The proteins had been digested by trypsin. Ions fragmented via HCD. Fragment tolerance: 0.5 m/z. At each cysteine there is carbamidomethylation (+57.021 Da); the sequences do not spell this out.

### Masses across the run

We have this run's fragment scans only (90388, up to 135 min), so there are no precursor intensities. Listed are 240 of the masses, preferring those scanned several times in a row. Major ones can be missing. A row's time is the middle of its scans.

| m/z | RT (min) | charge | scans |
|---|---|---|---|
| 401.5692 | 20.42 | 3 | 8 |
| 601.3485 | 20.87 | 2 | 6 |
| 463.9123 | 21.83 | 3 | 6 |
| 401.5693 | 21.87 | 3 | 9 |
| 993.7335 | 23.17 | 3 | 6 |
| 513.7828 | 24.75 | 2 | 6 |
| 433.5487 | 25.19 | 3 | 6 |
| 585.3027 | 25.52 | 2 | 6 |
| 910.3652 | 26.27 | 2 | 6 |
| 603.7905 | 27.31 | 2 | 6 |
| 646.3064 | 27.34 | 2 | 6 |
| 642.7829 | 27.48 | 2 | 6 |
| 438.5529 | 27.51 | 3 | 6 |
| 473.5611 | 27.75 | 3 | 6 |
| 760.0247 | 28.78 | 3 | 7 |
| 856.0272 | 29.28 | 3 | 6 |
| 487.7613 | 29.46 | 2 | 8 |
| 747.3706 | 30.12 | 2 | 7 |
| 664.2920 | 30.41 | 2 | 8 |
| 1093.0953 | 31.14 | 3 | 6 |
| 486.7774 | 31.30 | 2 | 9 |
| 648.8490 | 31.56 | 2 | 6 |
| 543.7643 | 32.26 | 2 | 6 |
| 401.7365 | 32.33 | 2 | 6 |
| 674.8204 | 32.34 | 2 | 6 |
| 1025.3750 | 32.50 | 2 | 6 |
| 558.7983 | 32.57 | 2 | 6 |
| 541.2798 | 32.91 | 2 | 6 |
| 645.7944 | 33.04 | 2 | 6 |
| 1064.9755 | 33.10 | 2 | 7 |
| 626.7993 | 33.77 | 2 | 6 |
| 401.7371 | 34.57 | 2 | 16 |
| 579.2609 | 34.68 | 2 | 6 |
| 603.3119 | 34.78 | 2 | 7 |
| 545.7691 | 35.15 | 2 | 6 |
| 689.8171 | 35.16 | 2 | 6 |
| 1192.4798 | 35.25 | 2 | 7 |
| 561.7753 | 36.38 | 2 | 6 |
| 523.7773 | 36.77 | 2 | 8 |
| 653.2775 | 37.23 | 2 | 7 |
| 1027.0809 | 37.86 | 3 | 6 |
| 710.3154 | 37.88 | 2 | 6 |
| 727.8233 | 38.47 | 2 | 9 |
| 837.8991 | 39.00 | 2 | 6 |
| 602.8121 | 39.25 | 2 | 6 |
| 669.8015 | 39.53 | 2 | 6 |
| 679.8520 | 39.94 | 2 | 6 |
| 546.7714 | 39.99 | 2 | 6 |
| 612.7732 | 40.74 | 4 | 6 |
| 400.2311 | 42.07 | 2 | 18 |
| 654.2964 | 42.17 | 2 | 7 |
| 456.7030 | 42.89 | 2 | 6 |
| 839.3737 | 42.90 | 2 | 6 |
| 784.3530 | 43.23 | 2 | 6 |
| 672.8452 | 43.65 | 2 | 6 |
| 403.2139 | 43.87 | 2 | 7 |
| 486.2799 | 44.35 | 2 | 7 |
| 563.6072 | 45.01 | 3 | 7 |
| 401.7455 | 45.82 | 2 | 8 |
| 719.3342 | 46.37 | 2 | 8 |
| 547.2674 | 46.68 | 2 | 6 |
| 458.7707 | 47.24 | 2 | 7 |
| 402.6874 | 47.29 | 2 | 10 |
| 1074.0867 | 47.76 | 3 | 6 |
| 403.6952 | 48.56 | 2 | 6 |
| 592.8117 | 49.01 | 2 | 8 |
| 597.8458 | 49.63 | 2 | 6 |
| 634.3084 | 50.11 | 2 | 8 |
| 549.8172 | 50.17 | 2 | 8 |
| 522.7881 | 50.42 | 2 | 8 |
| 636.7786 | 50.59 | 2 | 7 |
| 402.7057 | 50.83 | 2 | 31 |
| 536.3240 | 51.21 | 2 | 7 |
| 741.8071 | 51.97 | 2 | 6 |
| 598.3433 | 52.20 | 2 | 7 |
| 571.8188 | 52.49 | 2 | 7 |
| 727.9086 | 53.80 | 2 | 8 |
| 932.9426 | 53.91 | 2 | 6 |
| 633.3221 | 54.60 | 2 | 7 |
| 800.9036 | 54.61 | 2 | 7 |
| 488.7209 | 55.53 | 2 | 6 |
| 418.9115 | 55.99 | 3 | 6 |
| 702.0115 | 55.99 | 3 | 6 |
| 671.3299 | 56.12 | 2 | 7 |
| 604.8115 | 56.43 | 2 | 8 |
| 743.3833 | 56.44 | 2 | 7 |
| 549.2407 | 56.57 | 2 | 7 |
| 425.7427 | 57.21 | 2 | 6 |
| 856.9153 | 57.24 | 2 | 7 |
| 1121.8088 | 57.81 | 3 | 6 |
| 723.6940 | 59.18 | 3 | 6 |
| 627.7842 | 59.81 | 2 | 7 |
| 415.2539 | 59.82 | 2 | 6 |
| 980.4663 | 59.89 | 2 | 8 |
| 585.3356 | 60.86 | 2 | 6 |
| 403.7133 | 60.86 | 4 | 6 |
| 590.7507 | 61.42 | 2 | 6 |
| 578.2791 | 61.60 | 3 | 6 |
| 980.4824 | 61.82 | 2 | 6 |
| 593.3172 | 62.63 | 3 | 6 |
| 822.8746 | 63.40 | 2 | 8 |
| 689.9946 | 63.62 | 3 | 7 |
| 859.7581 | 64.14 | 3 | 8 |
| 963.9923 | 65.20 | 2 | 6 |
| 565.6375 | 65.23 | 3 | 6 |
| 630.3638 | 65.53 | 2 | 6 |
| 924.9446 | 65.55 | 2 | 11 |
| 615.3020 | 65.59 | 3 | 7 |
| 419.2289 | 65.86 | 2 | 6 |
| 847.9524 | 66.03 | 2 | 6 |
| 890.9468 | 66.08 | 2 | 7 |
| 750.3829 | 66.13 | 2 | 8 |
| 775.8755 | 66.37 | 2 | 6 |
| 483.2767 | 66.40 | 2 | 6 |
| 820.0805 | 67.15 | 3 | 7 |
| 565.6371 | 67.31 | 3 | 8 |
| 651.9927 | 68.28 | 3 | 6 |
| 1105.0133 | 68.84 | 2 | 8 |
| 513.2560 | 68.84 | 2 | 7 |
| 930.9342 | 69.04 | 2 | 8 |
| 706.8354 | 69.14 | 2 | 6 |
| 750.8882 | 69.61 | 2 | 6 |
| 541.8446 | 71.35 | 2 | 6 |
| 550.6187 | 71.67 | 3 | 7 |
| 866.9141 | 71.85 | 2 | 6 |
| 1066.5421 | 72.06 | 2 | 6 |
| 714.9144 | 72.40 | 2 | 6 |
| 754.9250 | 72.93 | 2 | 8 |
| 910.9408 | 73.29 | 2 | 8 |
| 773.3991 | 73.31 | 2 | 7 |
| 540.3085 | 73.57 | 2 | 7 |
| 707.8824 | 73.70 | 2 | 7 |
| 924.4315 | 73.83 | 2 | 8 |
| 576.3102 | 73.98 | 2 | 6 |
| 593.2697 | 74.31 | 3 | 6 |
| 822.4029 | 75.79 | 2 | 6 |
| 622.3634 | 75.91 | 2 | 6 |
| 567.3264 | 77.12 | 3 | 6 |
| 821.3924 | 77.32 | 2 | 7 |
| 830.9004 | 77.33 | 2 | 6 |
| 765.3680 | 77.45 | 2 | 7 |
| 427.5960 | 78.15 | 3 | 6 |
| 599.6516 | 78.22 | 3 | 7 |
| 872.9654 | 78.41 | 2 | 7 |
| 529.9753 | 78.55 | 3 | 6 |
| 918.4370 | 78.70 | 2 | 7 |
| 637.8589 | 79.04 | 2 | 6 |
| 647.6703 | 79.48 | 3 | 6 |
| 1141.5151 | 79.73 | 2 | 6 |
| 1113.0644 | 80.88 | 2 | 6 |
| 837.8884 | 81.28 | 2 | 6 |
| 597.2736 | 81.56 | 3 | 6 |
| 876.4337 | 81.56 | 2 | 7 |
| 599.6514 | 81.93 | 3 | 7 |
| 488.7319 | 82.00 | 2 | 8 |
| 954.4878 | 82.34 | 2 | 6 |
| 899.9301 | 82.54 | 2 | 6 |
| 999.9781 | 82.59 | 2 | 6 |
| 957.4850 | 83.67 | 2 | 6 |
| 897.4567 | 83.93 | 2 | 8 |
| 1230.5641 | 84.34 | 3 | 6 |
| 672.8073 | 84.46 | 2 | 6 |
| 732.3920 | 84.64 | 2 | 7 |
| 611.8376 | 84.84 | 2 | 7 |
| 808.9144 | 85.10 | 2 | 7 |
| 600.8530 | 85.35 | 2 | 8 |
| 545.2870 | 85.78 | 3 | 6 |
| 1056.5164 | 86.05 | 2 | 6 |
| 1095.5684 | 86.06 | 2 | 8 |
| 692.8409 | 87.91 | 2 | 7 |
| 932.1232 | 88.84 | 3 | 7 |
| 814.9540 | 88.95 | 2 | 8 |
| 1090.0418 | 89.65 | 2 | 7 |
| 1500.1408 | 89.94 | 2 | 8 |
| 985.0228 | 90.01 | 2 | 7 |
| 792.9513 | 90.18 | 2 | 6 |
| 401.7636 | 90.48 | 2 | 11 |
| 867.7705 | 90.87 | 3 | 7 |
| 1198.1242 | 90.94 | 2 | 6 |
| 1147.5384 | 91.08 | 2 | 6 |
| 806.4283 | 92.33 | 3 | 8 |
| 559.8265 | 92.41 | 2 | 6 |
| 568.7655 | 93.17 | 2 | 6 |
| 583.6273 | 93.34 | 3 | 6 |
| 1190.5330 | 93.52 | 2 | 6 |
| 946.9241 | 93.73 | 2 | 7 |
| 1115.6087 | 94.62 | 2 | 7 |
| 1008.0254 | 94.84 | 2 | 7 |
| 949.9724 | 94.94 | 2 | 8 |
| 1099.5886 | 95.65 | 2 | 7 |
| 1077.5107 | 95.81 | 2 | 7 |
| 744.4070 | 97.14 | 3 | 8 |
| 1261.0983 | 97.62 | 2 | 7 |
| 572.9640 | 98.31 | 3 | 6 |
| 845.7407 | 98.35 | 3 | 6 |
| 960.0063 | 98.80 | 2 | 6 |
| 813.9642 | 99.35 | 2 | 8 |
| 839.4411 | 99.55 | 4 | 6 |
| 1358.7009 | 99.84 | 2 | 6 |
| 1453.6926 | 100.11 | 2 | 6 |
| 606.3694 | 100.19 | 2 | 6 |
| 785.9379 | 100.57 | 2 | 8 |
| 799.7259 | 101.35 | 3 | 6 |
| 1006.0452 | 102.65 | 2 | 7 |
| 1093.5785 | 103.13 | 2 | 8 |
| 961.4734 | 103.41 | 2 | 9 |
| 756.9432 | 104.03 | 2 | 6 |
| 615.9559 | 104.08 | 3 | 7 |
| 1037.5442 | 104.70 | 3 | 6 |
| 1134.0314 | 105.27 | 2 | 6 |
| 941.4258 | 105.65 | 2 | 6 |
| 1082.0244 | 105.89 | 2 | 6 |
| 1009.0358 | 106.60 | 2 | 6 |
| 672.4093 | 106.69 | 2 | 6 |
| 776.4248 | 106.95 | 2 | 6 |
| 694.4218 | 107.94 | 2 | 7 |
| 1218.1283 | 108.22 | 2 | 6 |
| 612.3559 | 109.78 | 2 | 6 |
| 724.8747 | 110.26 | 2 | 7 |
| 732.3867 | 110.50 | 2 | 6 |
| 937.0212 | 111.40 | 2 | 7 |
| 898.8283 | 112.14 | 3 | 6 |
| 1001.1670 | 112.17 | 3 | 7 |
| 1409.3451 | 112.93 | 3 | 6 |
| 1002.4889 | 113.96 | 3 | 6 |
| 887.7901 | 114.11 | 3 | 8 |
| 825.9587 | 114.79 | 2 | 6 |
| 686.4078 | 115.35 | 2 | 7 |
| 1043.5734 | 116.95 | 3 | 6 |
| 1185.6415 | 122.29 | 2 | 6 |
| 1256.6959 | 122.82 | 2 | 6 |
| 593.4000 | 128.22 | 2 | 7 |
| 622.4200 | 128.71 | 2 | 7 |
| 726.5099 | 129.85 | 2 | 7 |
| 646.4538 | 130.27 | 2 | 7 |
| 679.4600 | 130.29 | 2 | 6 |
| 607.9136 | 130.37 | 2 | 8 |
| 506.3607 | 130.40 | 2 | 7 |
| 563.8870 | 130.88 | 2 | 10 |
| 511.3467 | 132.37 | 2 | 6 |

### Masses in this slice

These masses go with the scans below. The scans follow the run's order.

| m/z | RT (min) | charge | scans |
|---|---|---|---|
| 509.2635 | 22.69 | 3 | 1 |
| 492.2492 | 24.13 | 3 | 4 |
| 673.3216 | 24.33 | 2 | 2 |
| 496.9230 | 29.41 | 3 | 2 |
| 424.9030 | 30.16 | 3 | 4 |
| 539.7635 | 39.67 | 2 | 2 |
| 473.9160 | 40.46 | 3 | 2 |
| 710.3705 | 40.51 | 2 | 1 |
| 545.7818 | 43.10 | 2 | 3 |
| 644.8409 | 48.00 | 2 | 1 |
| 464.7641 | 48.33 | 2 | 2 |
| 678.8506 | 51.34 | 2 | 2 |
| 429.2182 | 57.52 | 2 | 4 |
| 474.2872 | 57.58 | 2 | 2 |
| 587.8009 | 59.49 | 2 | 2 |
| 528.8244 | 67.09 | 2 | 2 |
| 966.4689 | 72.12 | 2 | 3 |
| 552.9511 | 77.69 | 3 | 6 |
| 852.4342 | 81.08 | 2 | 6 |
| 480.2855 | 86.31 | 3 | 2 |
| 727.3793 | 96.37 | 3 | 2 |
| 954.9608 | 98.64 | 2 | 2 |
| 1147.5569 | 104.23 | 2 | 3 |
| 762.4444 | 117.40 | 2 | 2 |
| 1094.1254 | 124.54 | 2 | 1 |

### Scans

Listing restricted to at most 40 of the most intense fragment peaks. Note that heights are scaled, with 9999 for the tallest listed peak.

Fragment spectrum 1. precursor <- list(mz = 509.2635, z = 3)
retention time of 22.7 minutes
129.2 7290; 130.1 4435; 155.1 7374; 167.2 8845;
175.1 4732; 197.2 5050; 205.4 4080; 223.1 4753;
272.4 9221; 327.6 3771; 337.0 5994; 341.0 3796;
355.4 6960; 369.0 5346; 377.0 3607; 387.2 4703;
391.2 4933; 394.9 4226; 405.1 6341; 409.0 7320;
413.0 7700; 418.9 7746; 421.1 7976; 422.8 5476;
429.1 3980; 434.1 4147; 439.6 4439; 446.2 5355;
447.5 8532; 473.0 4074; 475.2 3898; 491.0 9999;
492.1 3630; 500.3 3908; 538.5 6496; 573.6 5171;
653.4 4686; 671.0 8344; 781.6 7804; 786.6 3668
What it could be:
1. KGPVTFDKDEHPR 0.99
Explained peaks: y1 at 175.1 | y2 at 272.4 | y4 at 538.5 | y5 at 653.4 | y11 2+ at 671.0 | y6 at 781.6

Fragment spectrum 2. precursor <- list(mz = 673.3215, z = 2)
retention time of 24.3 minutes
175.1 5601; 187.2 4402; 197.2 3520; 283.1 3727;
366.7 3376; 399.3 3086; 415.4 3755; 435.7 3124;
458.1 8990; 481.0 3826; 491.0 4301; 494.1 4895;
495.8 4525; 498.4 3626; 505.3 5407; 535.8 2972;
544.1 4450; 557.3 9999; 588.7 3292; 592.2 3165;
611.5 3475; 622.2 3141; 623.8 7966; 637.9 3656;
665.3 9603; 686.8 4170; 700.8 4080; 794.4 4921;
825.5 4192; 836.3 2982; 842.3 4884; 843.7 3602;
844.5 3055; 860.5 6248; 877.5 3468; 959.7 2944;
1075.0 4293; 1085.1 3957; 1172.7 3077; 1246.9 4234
What it could be:
1. VGEEAAVEDRDR 0.90
Explained peaks: y1 at 175.1 | b4 at 415.4 | b6 at 557.3 | y11 2+ at 623.8 | y7 at 860.5 | y11 at 1246.9

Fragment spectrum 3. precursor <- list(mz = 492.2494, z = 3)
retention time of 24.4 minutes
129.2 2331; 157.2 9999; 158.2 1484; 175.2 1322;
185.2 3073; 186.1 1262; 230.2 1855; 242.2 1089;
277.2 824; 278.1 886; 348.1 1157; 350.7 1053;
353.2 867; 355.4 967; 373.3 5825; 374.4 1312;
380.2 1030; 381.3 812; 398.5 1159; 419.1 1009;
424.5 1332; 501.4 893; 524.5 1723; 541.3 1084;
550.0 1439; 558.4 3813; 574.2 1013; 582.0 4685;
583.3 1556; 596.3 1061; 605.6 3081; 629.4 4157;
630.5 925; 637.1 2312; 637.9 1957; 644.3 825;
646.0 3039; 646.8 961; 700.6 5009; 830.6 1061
What it could be:
1. ALQDAM(ox)EAAGKPTR 0.99
Explained peaks: a2 or y1-H2O at 157.2 | y1 at 175.2 | b2 at 185.2 | y7 2+ at 350.7 | y3 at 373.3 | y3 iso1 at 374.4 | y4 at 501.4 | y10 2+ at 524.5 | y5 at 558.4 | y11 2+ at 582.0 | y6 at 629.4 | y6 iso1 at 630.5 | y12 2+ at 646.0 | y7 at 700.6

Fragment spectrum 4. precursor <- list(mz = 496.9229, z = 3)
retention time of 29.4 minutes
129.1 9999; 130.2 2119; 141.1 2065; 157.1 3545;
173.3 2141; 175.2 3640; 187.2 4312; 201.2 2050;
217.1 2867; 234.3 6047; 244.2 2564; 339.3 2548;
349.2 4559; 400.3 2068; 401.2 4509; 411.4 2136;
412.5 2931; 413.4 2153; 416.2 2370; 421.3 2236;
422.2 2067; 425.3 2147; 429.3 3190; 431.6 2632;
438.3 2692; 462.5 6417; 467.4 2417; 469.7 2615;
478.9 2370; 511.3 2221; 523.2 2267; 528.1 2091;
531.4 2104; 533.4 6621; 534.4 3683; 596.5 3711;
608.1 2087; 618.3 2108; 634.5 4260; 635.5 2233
What it could be:
1. LKDAPAGSDTALDSK 0.99
Explained peaks: y1-H2O at 129.1 | y3 2+ at 175.2 | y2 at 234.3 | b3-H2O at 339.3 | y3 at 349.2 | b4-NH3 at 411.4 | y4 at 462.5 | b10 2+ at 478.9 | y11 2+ at 531.4 | y5 at 533.4 | b6 at 596.5 | y6 at 634.5 | y6 iso1 at 635.5

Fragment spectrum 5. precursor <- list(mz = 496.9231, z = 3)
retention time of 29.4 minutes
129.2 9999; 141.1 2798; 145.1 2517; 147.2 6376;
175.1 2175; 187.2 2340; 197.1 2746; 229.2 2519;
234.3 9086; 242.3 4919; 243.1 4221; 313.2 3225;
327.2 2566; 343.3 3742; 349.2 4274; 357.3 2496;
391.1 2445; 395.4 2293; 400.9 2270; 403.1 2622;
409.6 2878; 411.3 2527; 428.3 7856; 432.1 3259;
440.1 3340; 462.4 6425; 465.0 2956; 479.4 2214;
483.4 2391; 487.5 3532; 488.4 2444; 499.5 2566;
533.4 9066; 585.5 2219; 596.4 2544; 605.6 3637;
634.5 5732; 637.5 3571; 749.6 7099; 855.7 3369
Same precursor as scan 4 and at about the same time. Recurring here: that scan's b6, y2, y3, y3 2+, y4, y5 and y6.
What it could be:
1. LKDAPAGSDTALDSK 0.99
Explained peaks: y1-H2O at 129.2 | y1 at 147.2 | y3 2+ at 175.1 | y2 at 234.3 | b2 at 242.3 | b7 2+ at 327.2 | y3 at 349.2 | b3 at 357.3 | b4-NH3 at 411.3 | b4 or b9 2+ at 428.3 | y4 at 462.4 | y5 at 533.4 | b6 at 596.4 | y6 at 634.5 | y7 at 749.6

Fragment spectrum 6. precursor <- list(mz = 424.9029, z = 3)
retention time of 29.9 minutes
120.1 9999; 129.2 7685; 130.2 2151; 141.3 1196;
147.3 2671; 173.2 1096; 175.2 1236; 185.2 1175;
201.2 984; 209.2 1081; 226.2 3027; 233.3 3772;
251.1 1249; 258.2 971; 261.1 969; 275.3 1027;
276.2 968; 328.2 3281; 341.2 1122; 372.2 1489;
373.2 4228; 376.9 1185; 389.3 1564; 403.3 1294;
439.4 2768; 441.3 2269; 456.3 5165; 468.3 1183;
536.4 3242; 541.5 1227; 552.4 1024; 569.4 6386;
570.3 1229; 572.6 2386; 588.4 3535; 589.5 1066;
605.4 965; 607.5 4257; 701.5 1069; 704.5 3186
What it could be:
1. KPDDLPAFNKK 0.99
Explained peaks: immonium F at 120.1 | y1-H2O at 129.2 | y1 at 147.3 | b2-NH3 at 209.2 | b2 at 226.2 | y2 at 275.3 | b3 at 341.2 | y3 at 389.3 | b4 at 456.3 | y4 at 536.4 | b5 at 569.4 | b5 iso1 at 570.3 | y5 at 607.5 | y6 at 704.5

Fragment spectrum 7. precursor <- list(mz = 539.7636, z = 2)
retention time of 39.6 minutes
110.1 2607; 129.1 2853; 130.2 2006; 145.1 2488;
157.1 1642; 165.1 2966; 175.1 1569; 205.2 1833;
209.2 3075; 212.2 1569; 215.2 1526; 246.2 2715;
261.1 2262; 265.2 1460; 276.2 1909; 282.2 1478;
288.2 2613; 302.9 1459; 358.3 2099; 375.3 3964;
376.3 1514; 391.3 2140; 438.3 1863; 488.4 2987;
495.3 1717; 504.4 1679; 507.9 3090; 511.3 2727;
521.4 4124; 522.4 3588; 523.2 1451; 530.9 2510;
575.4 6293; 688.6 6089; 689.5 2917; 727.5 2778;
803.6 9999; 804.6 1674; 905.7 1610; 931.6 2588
What it could be:
1. M(ox)QDLSLEAR 0.99
Explained peaks: y1 at 175.1 | y2 at 246.2 | b2 at 276.2 | y5 2+ at 288.2 | y3-NH3 at 358.3 | y3 at 375.3 | b3 at 391.3 | y4 at 488.4 | b4 at 504.4 | precursor-H2O 2+ at 530.9 | y5 at 575.4 | y6 at 688.6 | y6 iso1 at 689.5 | y7 at 803.6 | y7 iso1 at 804.6 | y8 at 931.6

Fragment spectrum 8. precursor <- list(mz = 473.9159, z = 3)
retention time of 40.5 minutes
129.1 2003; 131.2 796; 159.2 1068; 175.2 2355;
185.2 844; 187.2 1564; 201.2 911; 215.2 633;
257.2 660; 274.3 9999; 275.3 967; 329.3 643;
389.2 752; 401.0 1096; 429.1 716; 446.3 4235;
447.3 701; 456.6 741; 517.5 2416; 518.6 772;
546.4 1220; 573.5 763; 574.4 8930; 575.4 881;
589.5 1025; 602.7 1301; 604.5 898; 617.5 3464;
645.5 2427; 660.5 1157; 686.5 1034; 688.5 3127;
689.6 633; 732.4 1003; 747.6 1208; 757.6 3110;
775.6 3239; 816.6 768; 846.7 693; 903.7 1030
What it could be:
1. FRELAASAGAGDVR 0.99
Explained peaks: y1 at 175.2 | y2-NH3 at 257.2 | y2 at 274.3 | y3 at 389.2 | y4 at 446.3 | y4 iso1 at 447.3 | y5 at 517.5 | y5 iso1 at 518.6 | b4 at 546.4 | y6 at 574.4 | y6 iso1 at 575.4 | a5 at 589.5 | b5 at 617.5 | y7 at 645.5 | a6 at 660.5 | b6 at 688.5 | b6 iso1 at 689.6 | y8 at 732.4 | b7 at 775.6 | b8 at 846.7 | b9 at 903.7

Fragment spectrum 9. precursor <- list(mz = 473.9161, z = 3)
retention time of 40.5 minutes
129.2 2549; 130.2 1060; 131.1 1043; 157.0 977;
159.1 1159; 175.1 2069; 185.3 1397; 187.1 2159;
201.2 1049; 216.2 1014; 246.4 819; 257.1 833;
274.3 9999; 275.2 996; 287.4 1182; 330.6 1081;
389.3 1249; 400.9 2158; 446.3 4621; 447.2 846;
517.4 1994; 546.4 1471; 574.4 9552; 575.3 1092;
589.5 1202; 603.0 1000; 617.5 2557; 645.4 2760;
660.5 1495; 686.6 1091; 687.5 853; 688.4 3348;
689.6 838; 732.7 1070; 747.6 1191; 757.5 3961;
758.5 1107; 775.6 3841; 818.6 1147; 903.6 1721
Same precursor as scan 8 and at about the same time. The peaks in common include scan 8's b9, y1, y2, y3, y4, y5, y6 and y7.
What it could be:
1. FRELAASAGAGDVR 0.99
Explained peaks: y1 at 175.1 | y2 at 274.3 | y3 at 389.3 | y4 at 446.3 | y4 iso1 at 447.2 | y5 at 517.4 | b4 at 546.4 | y6 at 574.4 | y6 iso1 at 575.3 | a5 at 589.5 | b5 at 617.5 | y7 at 645.4 | b6 at 688.4 | b6 iso1 at 689.6 | b7-H2O at 757.5 | b7-H2O iso1 at 758.5 | b7 at 775.6 | b9 at 903.6

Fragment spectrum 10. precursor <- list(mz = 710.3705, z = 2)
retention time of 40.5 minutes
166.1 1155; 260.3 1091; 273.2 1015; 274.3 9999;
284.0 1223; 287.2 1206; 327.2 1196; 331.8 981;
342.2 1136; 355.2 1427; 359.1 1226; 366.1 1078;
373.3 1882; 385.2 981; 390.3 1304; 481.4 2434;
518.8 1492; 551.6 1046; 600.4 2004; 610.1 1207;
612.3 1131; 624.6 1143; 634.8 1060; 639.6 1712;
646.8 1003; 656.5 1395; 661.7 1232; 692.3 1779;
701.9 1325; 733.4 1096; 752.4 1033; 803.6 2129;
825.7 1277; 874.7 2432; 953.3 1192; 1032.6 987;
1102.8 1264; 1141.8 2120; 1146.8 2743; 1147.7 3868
What it could be:
1. FRELAASAGAGDVR 0.60
Explained peaks: y2 at 274.3 | b2-NH3 at 287.2 | b5-NH3 at 600.4 | y9 at 803.6 | y10 at 874.7 | b12 at 1146.8

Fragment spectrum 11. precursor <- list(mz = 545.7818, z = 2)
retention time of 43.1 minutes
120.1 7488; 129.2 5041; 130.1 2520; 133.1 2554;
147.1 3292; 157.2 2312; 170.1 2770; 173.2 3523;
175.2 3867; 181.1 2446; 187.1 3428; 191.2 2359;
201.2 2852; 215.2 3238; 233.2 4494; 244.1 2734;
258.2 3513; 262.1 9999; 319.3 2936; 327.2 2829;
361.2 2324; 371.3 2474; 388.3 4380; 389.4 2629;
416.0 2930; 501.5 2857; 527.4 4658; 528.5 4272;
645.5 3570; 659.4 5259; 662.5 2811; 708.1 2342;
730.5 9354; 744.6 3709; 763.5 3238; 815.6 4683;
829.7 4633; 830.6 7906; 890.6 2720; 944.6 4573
What it could be:
1. NM(ox)VAGGILGDK 0.99
Explained peaks: y1-H2O at 129.2 | y1 at 147.1 | b2-H2O at 244.1 | y2 or b2 at 262.1 | y3 at 319.3 | b3 at 361.2 | y7 at 659.4 | y8 at 730.5 | y9 at 829.7 | b10 at 944.6

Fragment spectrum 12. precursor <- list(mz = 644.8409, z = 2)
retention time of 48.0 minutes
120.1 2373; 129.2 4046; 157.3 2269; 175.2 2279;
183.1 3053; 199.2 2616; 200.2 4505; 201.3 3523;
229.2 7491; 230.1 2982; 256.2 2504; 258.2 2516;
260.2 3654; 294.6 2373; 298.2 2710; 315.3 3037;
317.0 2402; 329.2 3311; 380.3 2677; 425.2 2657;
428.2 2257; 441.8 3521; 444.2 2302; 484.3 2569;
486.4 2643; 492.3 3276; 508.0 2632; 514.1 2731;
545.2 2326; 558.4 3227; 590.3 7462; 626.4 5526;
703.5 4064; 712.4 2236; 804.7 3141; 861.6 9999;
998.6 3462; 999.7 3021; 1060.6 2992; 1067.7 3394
What it could be:
1. LDAQGTIGGTDIK 0.99
Explained peaks: y1-H2O at 129.2 | b2 at 229.2 | y2 at 260.2 | b4 at 428.2 | y10-H2O 2+ at 486.4 | y6 at 590.3 | y7 at 703.5 | y8 at 804.7 | y9 at 861.6 | y11 at 1060.6

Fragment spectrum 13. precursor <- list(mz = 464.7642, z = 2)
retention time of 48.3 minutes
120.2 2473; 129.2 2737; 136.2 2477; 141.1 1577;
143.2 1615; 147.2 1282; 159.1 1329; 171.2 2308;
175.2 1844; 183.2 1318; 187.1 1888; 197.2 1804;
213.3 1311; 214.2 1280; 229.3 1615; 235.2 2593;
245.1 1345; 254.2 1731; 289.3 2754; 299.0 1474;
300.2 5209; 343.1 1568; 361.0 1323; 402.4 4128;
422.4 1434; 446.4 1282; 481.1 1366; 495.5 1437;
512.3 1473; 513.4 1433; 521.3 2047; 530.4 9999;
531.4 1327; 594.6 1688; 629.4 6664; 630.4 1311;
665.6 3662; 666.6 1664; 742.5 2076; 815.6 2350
What it could be:
1. ADLVQLGGR 0.99
Explained peaks: a2 at 159.1 | y1 at 175.2 | b2 at 187.1 | y3 at 289.3 | b3 at 300.2 | y4 at 402.4 | y5 at 530.4 | y5 iso1 at 531.4 | y6 at 629.4 | y6 iso1 at 630.4 | y7 at 742.5

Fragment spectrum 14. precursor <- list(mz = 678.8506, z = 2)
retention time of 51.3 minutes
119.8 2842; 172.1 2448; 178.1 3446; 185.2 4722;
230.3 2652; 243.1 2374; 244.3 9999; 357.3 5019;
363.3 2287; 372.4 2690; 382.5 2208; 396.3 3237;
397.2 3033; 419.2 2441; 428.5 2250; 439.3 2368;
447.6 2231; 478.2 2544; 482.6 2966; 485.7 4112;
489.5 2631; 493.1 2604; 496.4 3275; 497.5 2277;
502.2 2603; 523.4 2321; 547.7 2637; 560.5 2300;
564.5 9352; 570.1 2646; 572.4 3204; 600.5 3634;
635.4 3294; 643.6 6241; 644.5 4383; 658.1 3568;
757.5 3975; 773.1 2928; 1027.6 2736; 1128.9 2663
What it could be:
1. QTPCLNASQLPK 0.99
Explained peaks: b2 at 230.3 | y2 at 244.3 | y3 at 357.3 | y10 2+ at 564.5 | y5 or a5 at 572.4 | b5 at 600.5 | y6 at 643.6 | y7 at 757.5

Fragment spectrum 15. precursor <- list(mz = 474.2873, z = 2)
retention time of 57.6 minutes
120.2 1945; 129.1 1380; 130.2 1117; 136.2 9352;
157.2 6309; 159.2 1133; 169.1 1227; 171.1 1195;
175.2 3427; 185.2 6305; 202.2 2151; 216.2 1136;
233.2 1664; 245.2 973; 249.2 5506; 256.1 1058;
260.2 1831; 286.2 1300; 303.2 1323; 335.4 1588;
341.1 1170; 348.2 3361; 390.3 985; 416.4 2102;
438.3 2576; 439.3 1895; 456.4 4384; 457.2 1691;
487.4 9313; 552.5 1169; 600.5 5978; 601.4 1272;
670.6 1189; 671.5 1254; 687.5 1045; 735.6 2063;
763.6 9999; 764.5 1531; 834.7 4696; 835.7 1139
What it could be:
1. LAYIALQR 0.99
Explained peaks: immonium Y at 136.2 | a2 at 157.2 | y1 at 175.2 | b2 at 185.2 | y2-NH3 at 286.2 | y2 at 303.2 | b3 at 348.2 | y3 at 416.4 | y4 at 487.4 | y5 at 600.5 | y5 iso1 at 601.4 | y6 at 763.6 | y6 iso1 at 764.5 | y7 at 834.7 | y7 iso1 at 835.7

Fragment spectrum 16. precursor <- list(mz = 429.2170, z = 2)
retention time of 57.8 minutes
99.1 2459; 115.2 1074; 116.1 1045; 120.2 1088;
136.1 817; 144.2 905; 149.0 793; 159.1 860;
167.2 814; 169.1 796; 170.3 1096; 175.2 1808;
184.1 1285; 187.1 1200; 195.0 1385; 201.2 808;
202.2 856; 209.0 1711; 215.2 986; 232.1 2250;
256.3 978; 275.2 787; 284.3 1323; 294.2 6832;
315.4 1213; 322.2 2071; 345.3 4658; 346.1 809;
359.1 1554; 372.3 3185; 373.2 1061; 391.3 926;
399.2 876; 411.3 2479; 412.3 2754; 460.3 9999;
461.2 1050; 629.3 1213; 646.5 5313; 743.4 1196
What it could be:
1. NPWDLGR 0.99
Explained peaks: immonium W at 159.1 | y1 at 175.2 | a2 at 184.1 | b2-NH3 at 195.0 | y2 at 232.1 | y3 at 345.3 | y6 2+ at 372.3 | y4 at 460.3 | y4 iso1 at 461.2 | y5-NH3 at 629.3 | y5 at 646.5 | y6 at 743.4

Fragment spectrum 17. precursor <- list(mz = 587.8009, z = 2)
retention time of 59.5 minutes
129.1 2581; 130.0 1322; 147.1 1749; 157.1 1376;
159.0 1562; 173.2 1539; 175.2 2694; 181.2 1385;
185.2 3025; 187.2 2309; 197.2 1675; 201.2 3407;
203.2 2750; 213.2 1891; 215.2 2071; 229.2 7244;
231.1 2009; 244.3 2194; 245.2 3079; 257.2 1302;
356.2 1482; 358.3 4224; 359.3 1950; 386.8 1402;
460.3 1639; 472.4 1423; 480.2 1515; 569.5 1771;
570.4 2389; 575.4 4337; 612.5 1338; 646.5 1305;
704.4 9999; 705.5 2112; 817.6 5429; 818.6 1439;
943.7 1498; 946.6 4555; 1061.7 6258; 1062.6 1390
What it could be:
1. IDELEDTLAR 0.99
Explained peaks: y1-H2O at 157.1 | y1 at 175.2 | a2 at 201.2 | b2 at 229.2 | b3 at 358.3 | y3 at 359.3 | y4 at 460.3 | y5 at 575.4 | y6 at 704.4 | y6 iso1 at 705.5 | y7 at 817.6 | y7 iso1 at 818.6 | y8 at 946.6 | y9 at 1061.7 | y9 iso1 at 1062.6

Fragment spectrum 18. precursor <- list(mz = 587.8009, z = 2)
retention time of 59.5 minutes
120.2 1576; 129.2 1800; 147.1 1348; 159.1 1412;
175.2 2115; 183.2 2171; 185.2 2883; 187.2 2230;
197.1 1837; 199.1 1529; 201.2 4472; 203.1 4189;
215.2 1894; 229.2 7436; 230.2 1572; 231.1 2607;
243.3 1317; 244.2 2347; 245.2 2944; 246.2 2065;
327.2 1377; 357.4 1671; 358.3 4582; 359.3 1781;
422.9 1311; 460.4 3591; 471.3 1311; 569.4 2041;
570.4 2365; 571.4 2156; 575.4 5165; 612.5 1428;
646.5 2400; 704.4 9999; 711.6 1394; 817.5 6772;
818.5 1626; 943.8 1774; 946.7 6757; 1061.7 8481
The same precursor as scan 17 and at about the same time. Shared peaks include scan 17's y1, y3, y4, y5, y6, y7, y8 and y9.
What it could be:
1. IDELEDTLAR 0.99
Explained peaks: y1 at 175.2 | a2 at 201.2 | b2 at 229.2 | y2 at 246.2 | b3 at 358.3 | y3 at 359.3 | y4 at 460.4 | b4 at 471.3 | y5 at 575.4 | y6 at 704.4 | y7 at 817.5 | y7 iso1 at 818.5 | y8 at 946.7 | y9 at 1061.7

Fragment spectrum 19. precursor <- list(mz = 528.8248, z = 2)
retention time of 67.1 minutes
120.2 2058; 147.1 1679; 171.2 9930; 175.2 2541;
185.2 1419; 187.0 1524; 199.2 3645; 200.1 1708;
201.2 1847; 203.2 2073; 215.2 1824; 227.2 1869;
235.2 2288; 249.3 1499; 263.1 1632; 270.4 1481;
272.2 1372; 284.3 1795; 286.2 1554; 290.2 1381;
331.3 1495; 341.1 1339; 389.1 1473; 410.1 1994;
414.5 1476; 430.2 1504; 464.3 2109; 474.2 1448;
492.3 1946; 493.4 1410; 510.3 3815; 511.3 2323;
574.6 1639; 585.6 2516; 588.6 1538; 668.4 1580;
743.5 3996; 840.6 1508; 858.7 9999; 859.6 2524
What it could be:
1. VVDGTLALIR 0.90
Explained peaks: a2 at 171.2 | y1 at 175.2 | b2 at 199.2 | y2-H2O at 270.4 | a3 at 286.2 | y8 2+ at 430.2 | y5 or b6 at 585.6 | y7 at 743.5 | y8-H2O at 840.6 | y8 at 858.7 | y8 iso1 at 859.6

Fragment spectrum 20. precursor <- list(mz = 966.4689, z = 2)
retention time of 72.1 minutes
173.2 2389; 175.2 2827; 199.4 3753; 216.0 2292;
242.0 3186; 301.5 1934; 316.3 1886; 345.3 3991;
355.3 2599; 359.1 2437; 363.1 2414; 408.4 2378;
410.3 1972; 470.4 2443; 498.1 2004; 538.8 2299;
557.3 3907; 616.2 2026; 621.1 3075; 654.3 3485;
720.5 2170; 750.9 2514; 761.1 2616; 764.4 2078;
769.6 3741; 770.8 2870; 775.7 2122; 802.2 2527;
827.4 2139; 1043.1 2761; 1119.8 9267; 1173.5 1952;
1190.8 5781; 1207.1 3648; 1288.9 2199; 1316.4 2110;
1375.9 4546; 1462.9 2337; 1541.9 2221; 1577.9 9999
What it could be:
1. AGLIN(deam)SGGAAGGETDLSDAVR 0.90
Explained peaks: y1 at 175.2 | b3 at 242.0 | y3 at 345.3 | b4 at 355.3 | b5 at 470.4 | b6 at 557.3 | b8-NH3 at 654.3 | y7 at 775.7 | y11 at 1119.8 | y12-NH3 at 1173.5 | y12 at 1190.8 | y15 at 1375.9 | y16 at 1462.9 | y17 at 1577.9

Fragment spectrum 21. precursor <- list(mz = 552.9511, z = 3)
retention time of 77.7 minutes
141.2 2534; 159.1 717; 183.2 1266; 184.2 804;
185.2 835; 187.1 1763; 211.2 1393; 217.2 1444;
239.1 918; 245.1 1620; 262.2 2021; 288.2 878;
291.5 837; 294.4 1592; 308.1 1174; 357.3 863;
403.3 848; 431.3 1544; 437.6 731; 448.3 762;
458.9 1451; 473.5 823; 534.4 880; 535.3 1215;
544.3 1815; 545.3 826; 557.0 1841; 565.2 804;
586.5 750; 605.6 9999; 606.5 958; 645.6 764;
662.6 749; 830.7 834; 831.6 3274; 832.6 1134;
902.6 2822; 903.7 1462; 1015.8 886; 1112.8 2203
What it could be:
1. ADFNPPLAGETLHFK 0.99
Explained peaks: a2 at 159.1 | b2 at 187.1 | y2 at 294.4 | y3 at 431.3 | b4 at 448.3 | y4 at 544.3 | y10 2+ at 557.0 | y11 2+ at 605.6 | y5 at 645.6 | y12 2+ at 662.6 | y7 at 831.6 | y7 iso1 at 832.6 | y8 at 902.6 | y8 iso1 at 903.7 | y9 at 1015.8 | y10 at 1112.8

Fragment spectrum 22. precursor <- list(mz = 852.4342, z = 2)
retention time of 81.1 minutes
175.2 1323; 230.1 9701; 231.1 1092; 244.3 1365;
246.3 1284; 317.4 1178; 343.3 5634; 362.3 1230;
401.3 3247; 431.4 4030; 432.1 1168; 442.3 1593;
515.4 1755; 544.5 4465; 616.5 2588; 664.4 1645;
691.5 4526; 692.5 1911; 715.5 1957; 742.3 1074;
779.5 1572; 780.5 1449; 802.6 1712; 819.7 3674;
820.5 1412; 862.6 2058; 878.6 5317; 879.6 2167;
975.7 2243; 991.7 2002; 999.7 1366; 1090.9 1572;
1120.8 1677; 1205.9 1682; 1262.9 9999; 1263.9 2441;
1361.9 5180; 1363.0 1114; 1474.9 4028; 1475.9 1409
What it could be:
1. TQLVGDDLFVTNPER 0.99
Explained peaks: y1 at 175.2 | b2 at 230.1 | b3 at 343.3 | y3 at 401.3 | y7 2+ at 432.1 | b4 at 442.3 | y4 at 515.4 | y5 at 616.5 | y6 at 715.5 | y7 at 862.6 | y8 at 975.7 | y9 at 1090.9 | y10 at 1205.9 | y11 at 1262.9 | y11 iso1 at 1263.9 | y12 at 1361.9 | y12 iso1 at 1363.0 | y13 at 1474.9 | y13 iso1 at 1475.9

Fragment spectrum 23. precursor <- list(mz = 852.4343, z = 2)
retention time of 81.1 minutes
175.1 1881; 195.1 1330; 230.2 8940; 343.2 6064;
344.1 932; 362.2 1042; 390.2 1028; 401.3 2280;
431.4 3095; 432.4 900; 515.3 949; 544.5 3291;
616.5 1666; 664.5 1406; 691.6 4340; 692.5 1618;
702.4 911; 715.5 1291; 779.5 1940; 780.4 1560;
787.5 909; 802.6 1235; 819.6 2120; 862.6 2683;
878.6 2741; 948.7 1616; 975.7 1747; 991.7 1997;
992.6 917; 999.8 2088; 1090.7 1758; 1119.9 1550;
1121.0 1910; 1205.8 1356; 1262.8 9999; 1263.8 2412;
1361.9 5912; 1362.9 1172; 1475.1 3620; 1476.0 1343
The same precursor as scan 22 and at about the same time. The peaks in common include scan 22's y6, y7, y8, y9, y10, y11, y12 and y13.
What it could be:
1. TQLVGDDLFVTNPER 0.99
Explained peaks: y1 at 175.1 | b2 at 230.2 | b3 at 343.2 | y3 at 401.3 | y4 at 515.3 | y5 at 616.5 | y6 at 715.5 | y7 at 862.6 | y8 at 975.7 | y9 at 1090.7 | y10 at 1205.8 | y11 at 1262.8 | y11 iso1 at 1263.8 | y12 at 1361.9 | y12 iso1 at 1362.9 | y13 at 1475.1 | y13 iso1 at 1476.0

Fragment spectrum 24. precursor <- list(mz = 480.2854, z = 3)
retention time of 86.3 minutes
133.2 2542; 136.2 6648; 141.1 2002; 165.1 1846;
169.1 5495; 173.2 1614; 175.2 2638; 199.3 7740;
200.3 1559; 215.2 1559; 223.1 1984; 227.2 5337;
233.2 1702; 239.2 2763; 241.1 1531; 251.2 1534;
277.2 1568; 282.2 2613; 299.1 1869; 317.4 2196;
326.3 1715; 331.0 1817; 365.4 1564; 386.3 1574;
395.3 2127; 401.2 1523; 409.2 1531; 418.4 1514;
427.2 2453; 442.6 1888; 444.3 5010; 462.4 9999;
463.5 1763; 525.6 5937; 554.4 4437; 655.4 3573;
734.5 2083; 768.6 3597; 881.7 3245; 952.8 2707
What it could be:
1. LLYPALLTHIER 0.99
Explained peaks: immonium Y at 136.2 | y1 at 175.2 | a2 at 199.3 | b2 at 227.2 | y9 2+ at 525.6 | y4 at 554.4 | y5 at 655.4 | y6 at 768.6 | y7 at 881.7 | y8 at 952.8

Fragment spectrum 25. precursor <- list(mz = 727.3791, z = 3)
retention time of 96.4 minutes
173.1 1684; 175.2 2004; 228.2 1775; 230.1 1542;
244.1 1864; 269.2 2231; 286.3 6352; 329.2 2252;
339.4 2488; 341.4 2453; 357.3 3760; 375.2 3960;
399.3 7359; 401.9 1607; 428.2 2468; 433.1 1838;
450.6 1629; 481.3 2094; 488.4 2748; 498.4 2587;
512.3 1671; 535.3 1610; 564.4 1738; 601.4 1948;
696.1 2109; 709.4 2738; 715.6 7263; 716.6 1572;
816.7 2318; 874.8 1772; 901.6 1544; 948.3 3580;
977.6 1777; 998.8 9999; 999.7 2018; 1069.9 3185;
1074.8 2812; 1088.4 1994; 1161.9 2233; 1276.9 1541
What it could be:
1. N(deam)GIFVEDKDSPYVNLIVTR 0.95
Explained peaks: b2 at 173.1 | y1 at 175.2 | b3-NH3 at 269.2 | b3 at 286.3 | y3-H2O at 357.3 | y3 at 375.2 | b4 at 433.1 | y4 at 488.4 | y5 at 601.4 | y6 at 715.6 | y6 iso1 at 716.6 | y15 2+ at 874.8 | y16 2+ at 948.3 | y8 at 977.6 | y9 at 1074.8 | y10 at 1161.9 | y11 at 1276.9

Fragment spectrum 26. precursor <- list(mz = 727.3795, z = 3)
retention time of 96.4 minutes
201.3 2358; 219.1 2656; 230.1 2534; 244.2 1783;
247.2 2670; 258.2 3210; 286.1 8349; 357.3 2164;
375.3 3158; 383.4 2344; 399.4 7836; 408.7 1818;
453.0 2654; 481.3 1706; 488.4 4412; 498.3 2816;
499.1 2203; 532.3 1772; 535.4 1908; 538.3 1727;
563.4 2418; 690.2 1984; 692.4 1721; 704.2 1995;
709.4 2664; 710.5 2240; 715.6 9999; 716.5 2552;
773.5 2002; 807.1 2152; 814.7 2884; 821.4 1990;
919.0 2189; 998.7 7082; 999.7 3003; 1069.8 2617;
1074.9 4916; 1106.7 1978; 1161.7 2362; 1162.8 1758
Same precursor as scan 25 and at about the same time. The peaks in common include that scan's b3, y3, y4, y6 and y10.
What it could be:
1. N(deam)GIFVEDKDSPYVNLIVTR 0.90
Explained peaks: a3 at 258.2 | b3 at 286.1 | y3-H2O at 357.3 | y3 at 375.3 | b8 2+ at 453.0 | y4 at 488.4 | b5 at 532.3 | y6 at 715.6 | y6 iso1 at 716.5 | y7 at 814.7 | y10 at 1161.7 | y10 iso1 at 1162.8

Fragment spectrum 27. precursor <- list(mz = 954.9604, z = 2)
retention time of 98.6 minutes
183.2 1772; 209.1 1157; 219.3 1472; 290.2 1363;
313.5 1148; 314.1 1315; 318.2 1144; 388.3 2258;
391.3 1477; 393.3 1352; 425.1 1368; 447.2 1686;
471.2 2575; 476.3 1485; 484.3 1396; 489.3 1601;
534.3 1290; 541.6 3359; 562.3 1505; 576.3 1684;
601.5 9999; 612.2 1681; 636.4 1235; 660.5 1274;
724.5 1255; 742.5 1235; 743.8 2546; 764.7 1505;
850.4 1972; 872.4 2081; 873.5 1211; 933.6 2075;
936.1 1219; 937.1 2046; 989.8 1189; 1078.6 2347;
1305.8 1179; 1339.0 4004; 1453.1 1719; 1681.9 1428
What it could be:
1. NLDM(ox)DFQRLGARWDR 0.25
Explained peaks: y2 at 290.2 | y3 at 476.3 | y6-H2O at 742.5 | y13 at 1681.9

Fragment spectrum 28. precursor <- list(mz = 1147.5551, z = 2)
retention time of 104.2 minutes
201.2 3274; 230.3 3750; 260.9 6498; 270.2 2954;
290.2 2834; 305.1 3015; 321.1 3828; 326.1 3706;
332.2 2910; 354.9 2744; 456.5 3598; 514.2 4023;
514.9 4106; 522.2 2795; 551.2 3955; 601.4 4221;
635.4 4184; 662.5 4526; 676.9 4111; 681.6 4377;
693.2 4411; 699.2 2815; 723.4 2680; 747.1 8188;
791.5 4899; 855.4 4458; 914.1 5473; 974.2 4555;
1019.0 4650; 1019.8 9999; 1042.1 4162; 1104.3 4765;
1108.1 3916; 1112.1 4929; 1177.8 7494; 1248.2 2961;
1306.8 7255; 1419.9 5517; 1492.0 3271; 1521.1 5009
What it could be:
1. SVAPAGQYTIDDTIAELEDGTK 0.90
Explained peaks: a3 at 230.3 | y6 at 662.5 | y7 at 791.5 | y21 2+ at 1104.3 | y12 at 1306.8 | y13 at 1419.9 | y14 at 1521.1

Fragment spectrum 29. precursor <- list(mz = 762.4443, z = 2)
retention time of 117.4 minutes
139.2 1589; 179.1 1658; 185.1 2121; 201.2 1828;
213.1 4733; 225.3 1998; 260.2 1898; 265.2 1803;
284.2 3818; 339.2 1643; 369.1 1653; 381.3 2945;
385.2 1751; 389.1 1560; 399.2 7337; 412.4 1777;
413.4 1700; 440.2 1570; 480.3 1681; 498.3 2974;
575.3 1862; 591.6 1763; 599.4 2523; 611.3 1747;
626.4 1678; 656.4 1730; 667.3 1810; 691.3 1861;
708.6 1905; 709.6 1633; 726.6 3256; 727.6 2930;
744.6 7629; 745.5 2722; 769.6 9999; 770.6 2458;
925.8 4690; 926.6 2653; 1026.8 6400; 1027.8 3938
What it could be:
1. (fo)-LAADVTGVPTLLVAR 0.85
Explained peaks: a2 at 185.1 | b2 at 213.1 | b3 at 284.2 | b4-H2O at 381.3 | b4 at 399.2 | b5-H2O at 480.3 | b5 at 498.3 | b6 at 599.4 | b7 at 656.4 | y7 at 769.6 | y7 iso1 at 770.6 | y9 at 925.8 | y9 iso1 at 926.6 | y10 at 1026.8 | y10 iso1 at 1027.8

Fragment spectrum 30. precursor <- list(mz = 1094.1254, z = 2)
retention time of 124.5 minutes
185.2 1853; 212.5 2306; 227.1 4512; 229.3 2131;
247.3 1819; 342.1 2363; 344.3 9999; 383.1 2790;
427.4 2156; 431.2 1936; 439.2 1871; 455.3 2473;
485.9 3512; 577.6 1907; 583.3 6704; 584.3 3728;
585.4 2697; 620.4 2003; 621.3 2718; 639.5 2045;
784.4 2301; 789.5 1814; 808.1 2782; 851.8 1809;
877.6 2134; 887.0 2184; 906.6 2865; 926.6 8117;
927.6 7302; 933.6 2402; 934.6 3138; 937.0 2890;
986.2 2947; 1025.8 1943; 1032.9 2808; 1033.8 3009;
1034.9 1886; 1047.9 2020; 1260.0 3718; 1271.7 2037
What it could be: not identified

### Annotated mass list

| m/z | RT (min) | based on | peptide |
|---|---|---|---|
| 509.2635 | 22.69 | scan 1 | KGPVTFDKDEHPR |
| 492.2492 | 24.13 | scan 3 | ALQDAM(ox)EAAGKPTR |
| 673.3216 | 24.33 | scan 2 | VGEEAAVEDRDR |
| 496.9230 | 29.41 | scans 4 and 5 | LKDAPAGSDTALDSK |
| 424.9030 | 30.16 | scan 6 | KPDDLPAFNKK |
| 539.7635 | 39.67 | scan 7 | M(ox)QDLSLEAR |
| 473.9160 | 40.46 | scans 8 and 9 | FRELAASAGAGDVR |
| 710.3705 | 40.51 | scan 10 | FRELAASAGAGDVR (uncertain) |
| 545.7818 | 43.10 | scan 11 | NM(ox)VAGGILGDK |
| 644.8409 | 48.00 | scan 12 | LDAQGTIGGTDIK |
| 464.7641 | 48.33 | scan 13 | ADLVQLGGR |
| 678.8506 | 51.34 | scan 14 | QTPCLNASQLPK |
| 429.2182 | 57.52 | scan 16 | NPWDLGR |
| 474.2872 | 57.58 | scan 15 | LAYIALQR |
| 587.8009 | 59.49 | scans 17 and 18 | IDELEDTLAR |
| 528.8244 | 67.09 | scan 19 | VVDGTLALIR |
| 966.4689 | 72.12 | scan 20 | AGLIN(deam)SGGAAGGETDLSDAVR |
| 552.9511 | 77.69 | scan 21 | ADFNPPLAGETLHFK |
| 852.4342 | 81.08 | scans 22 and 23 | TQLVGDDLFVTNPER |
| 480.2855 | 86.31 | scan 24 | LLYPALLTHIER |
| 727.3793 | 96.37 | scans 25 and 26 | N(deam)GIFVEDKDSPYVNLIVTR |
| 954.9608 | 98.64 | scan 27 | NLDM(ox)DFQRLGARWDR (only a guess) |
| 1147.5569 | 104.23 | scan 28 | SVAPAGQYTIDDTIAELEDGTK |
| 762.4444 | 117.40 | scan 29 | (fo)-LAADVTGVPTLLVAR |
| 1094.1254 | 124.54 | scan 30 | unlabelled |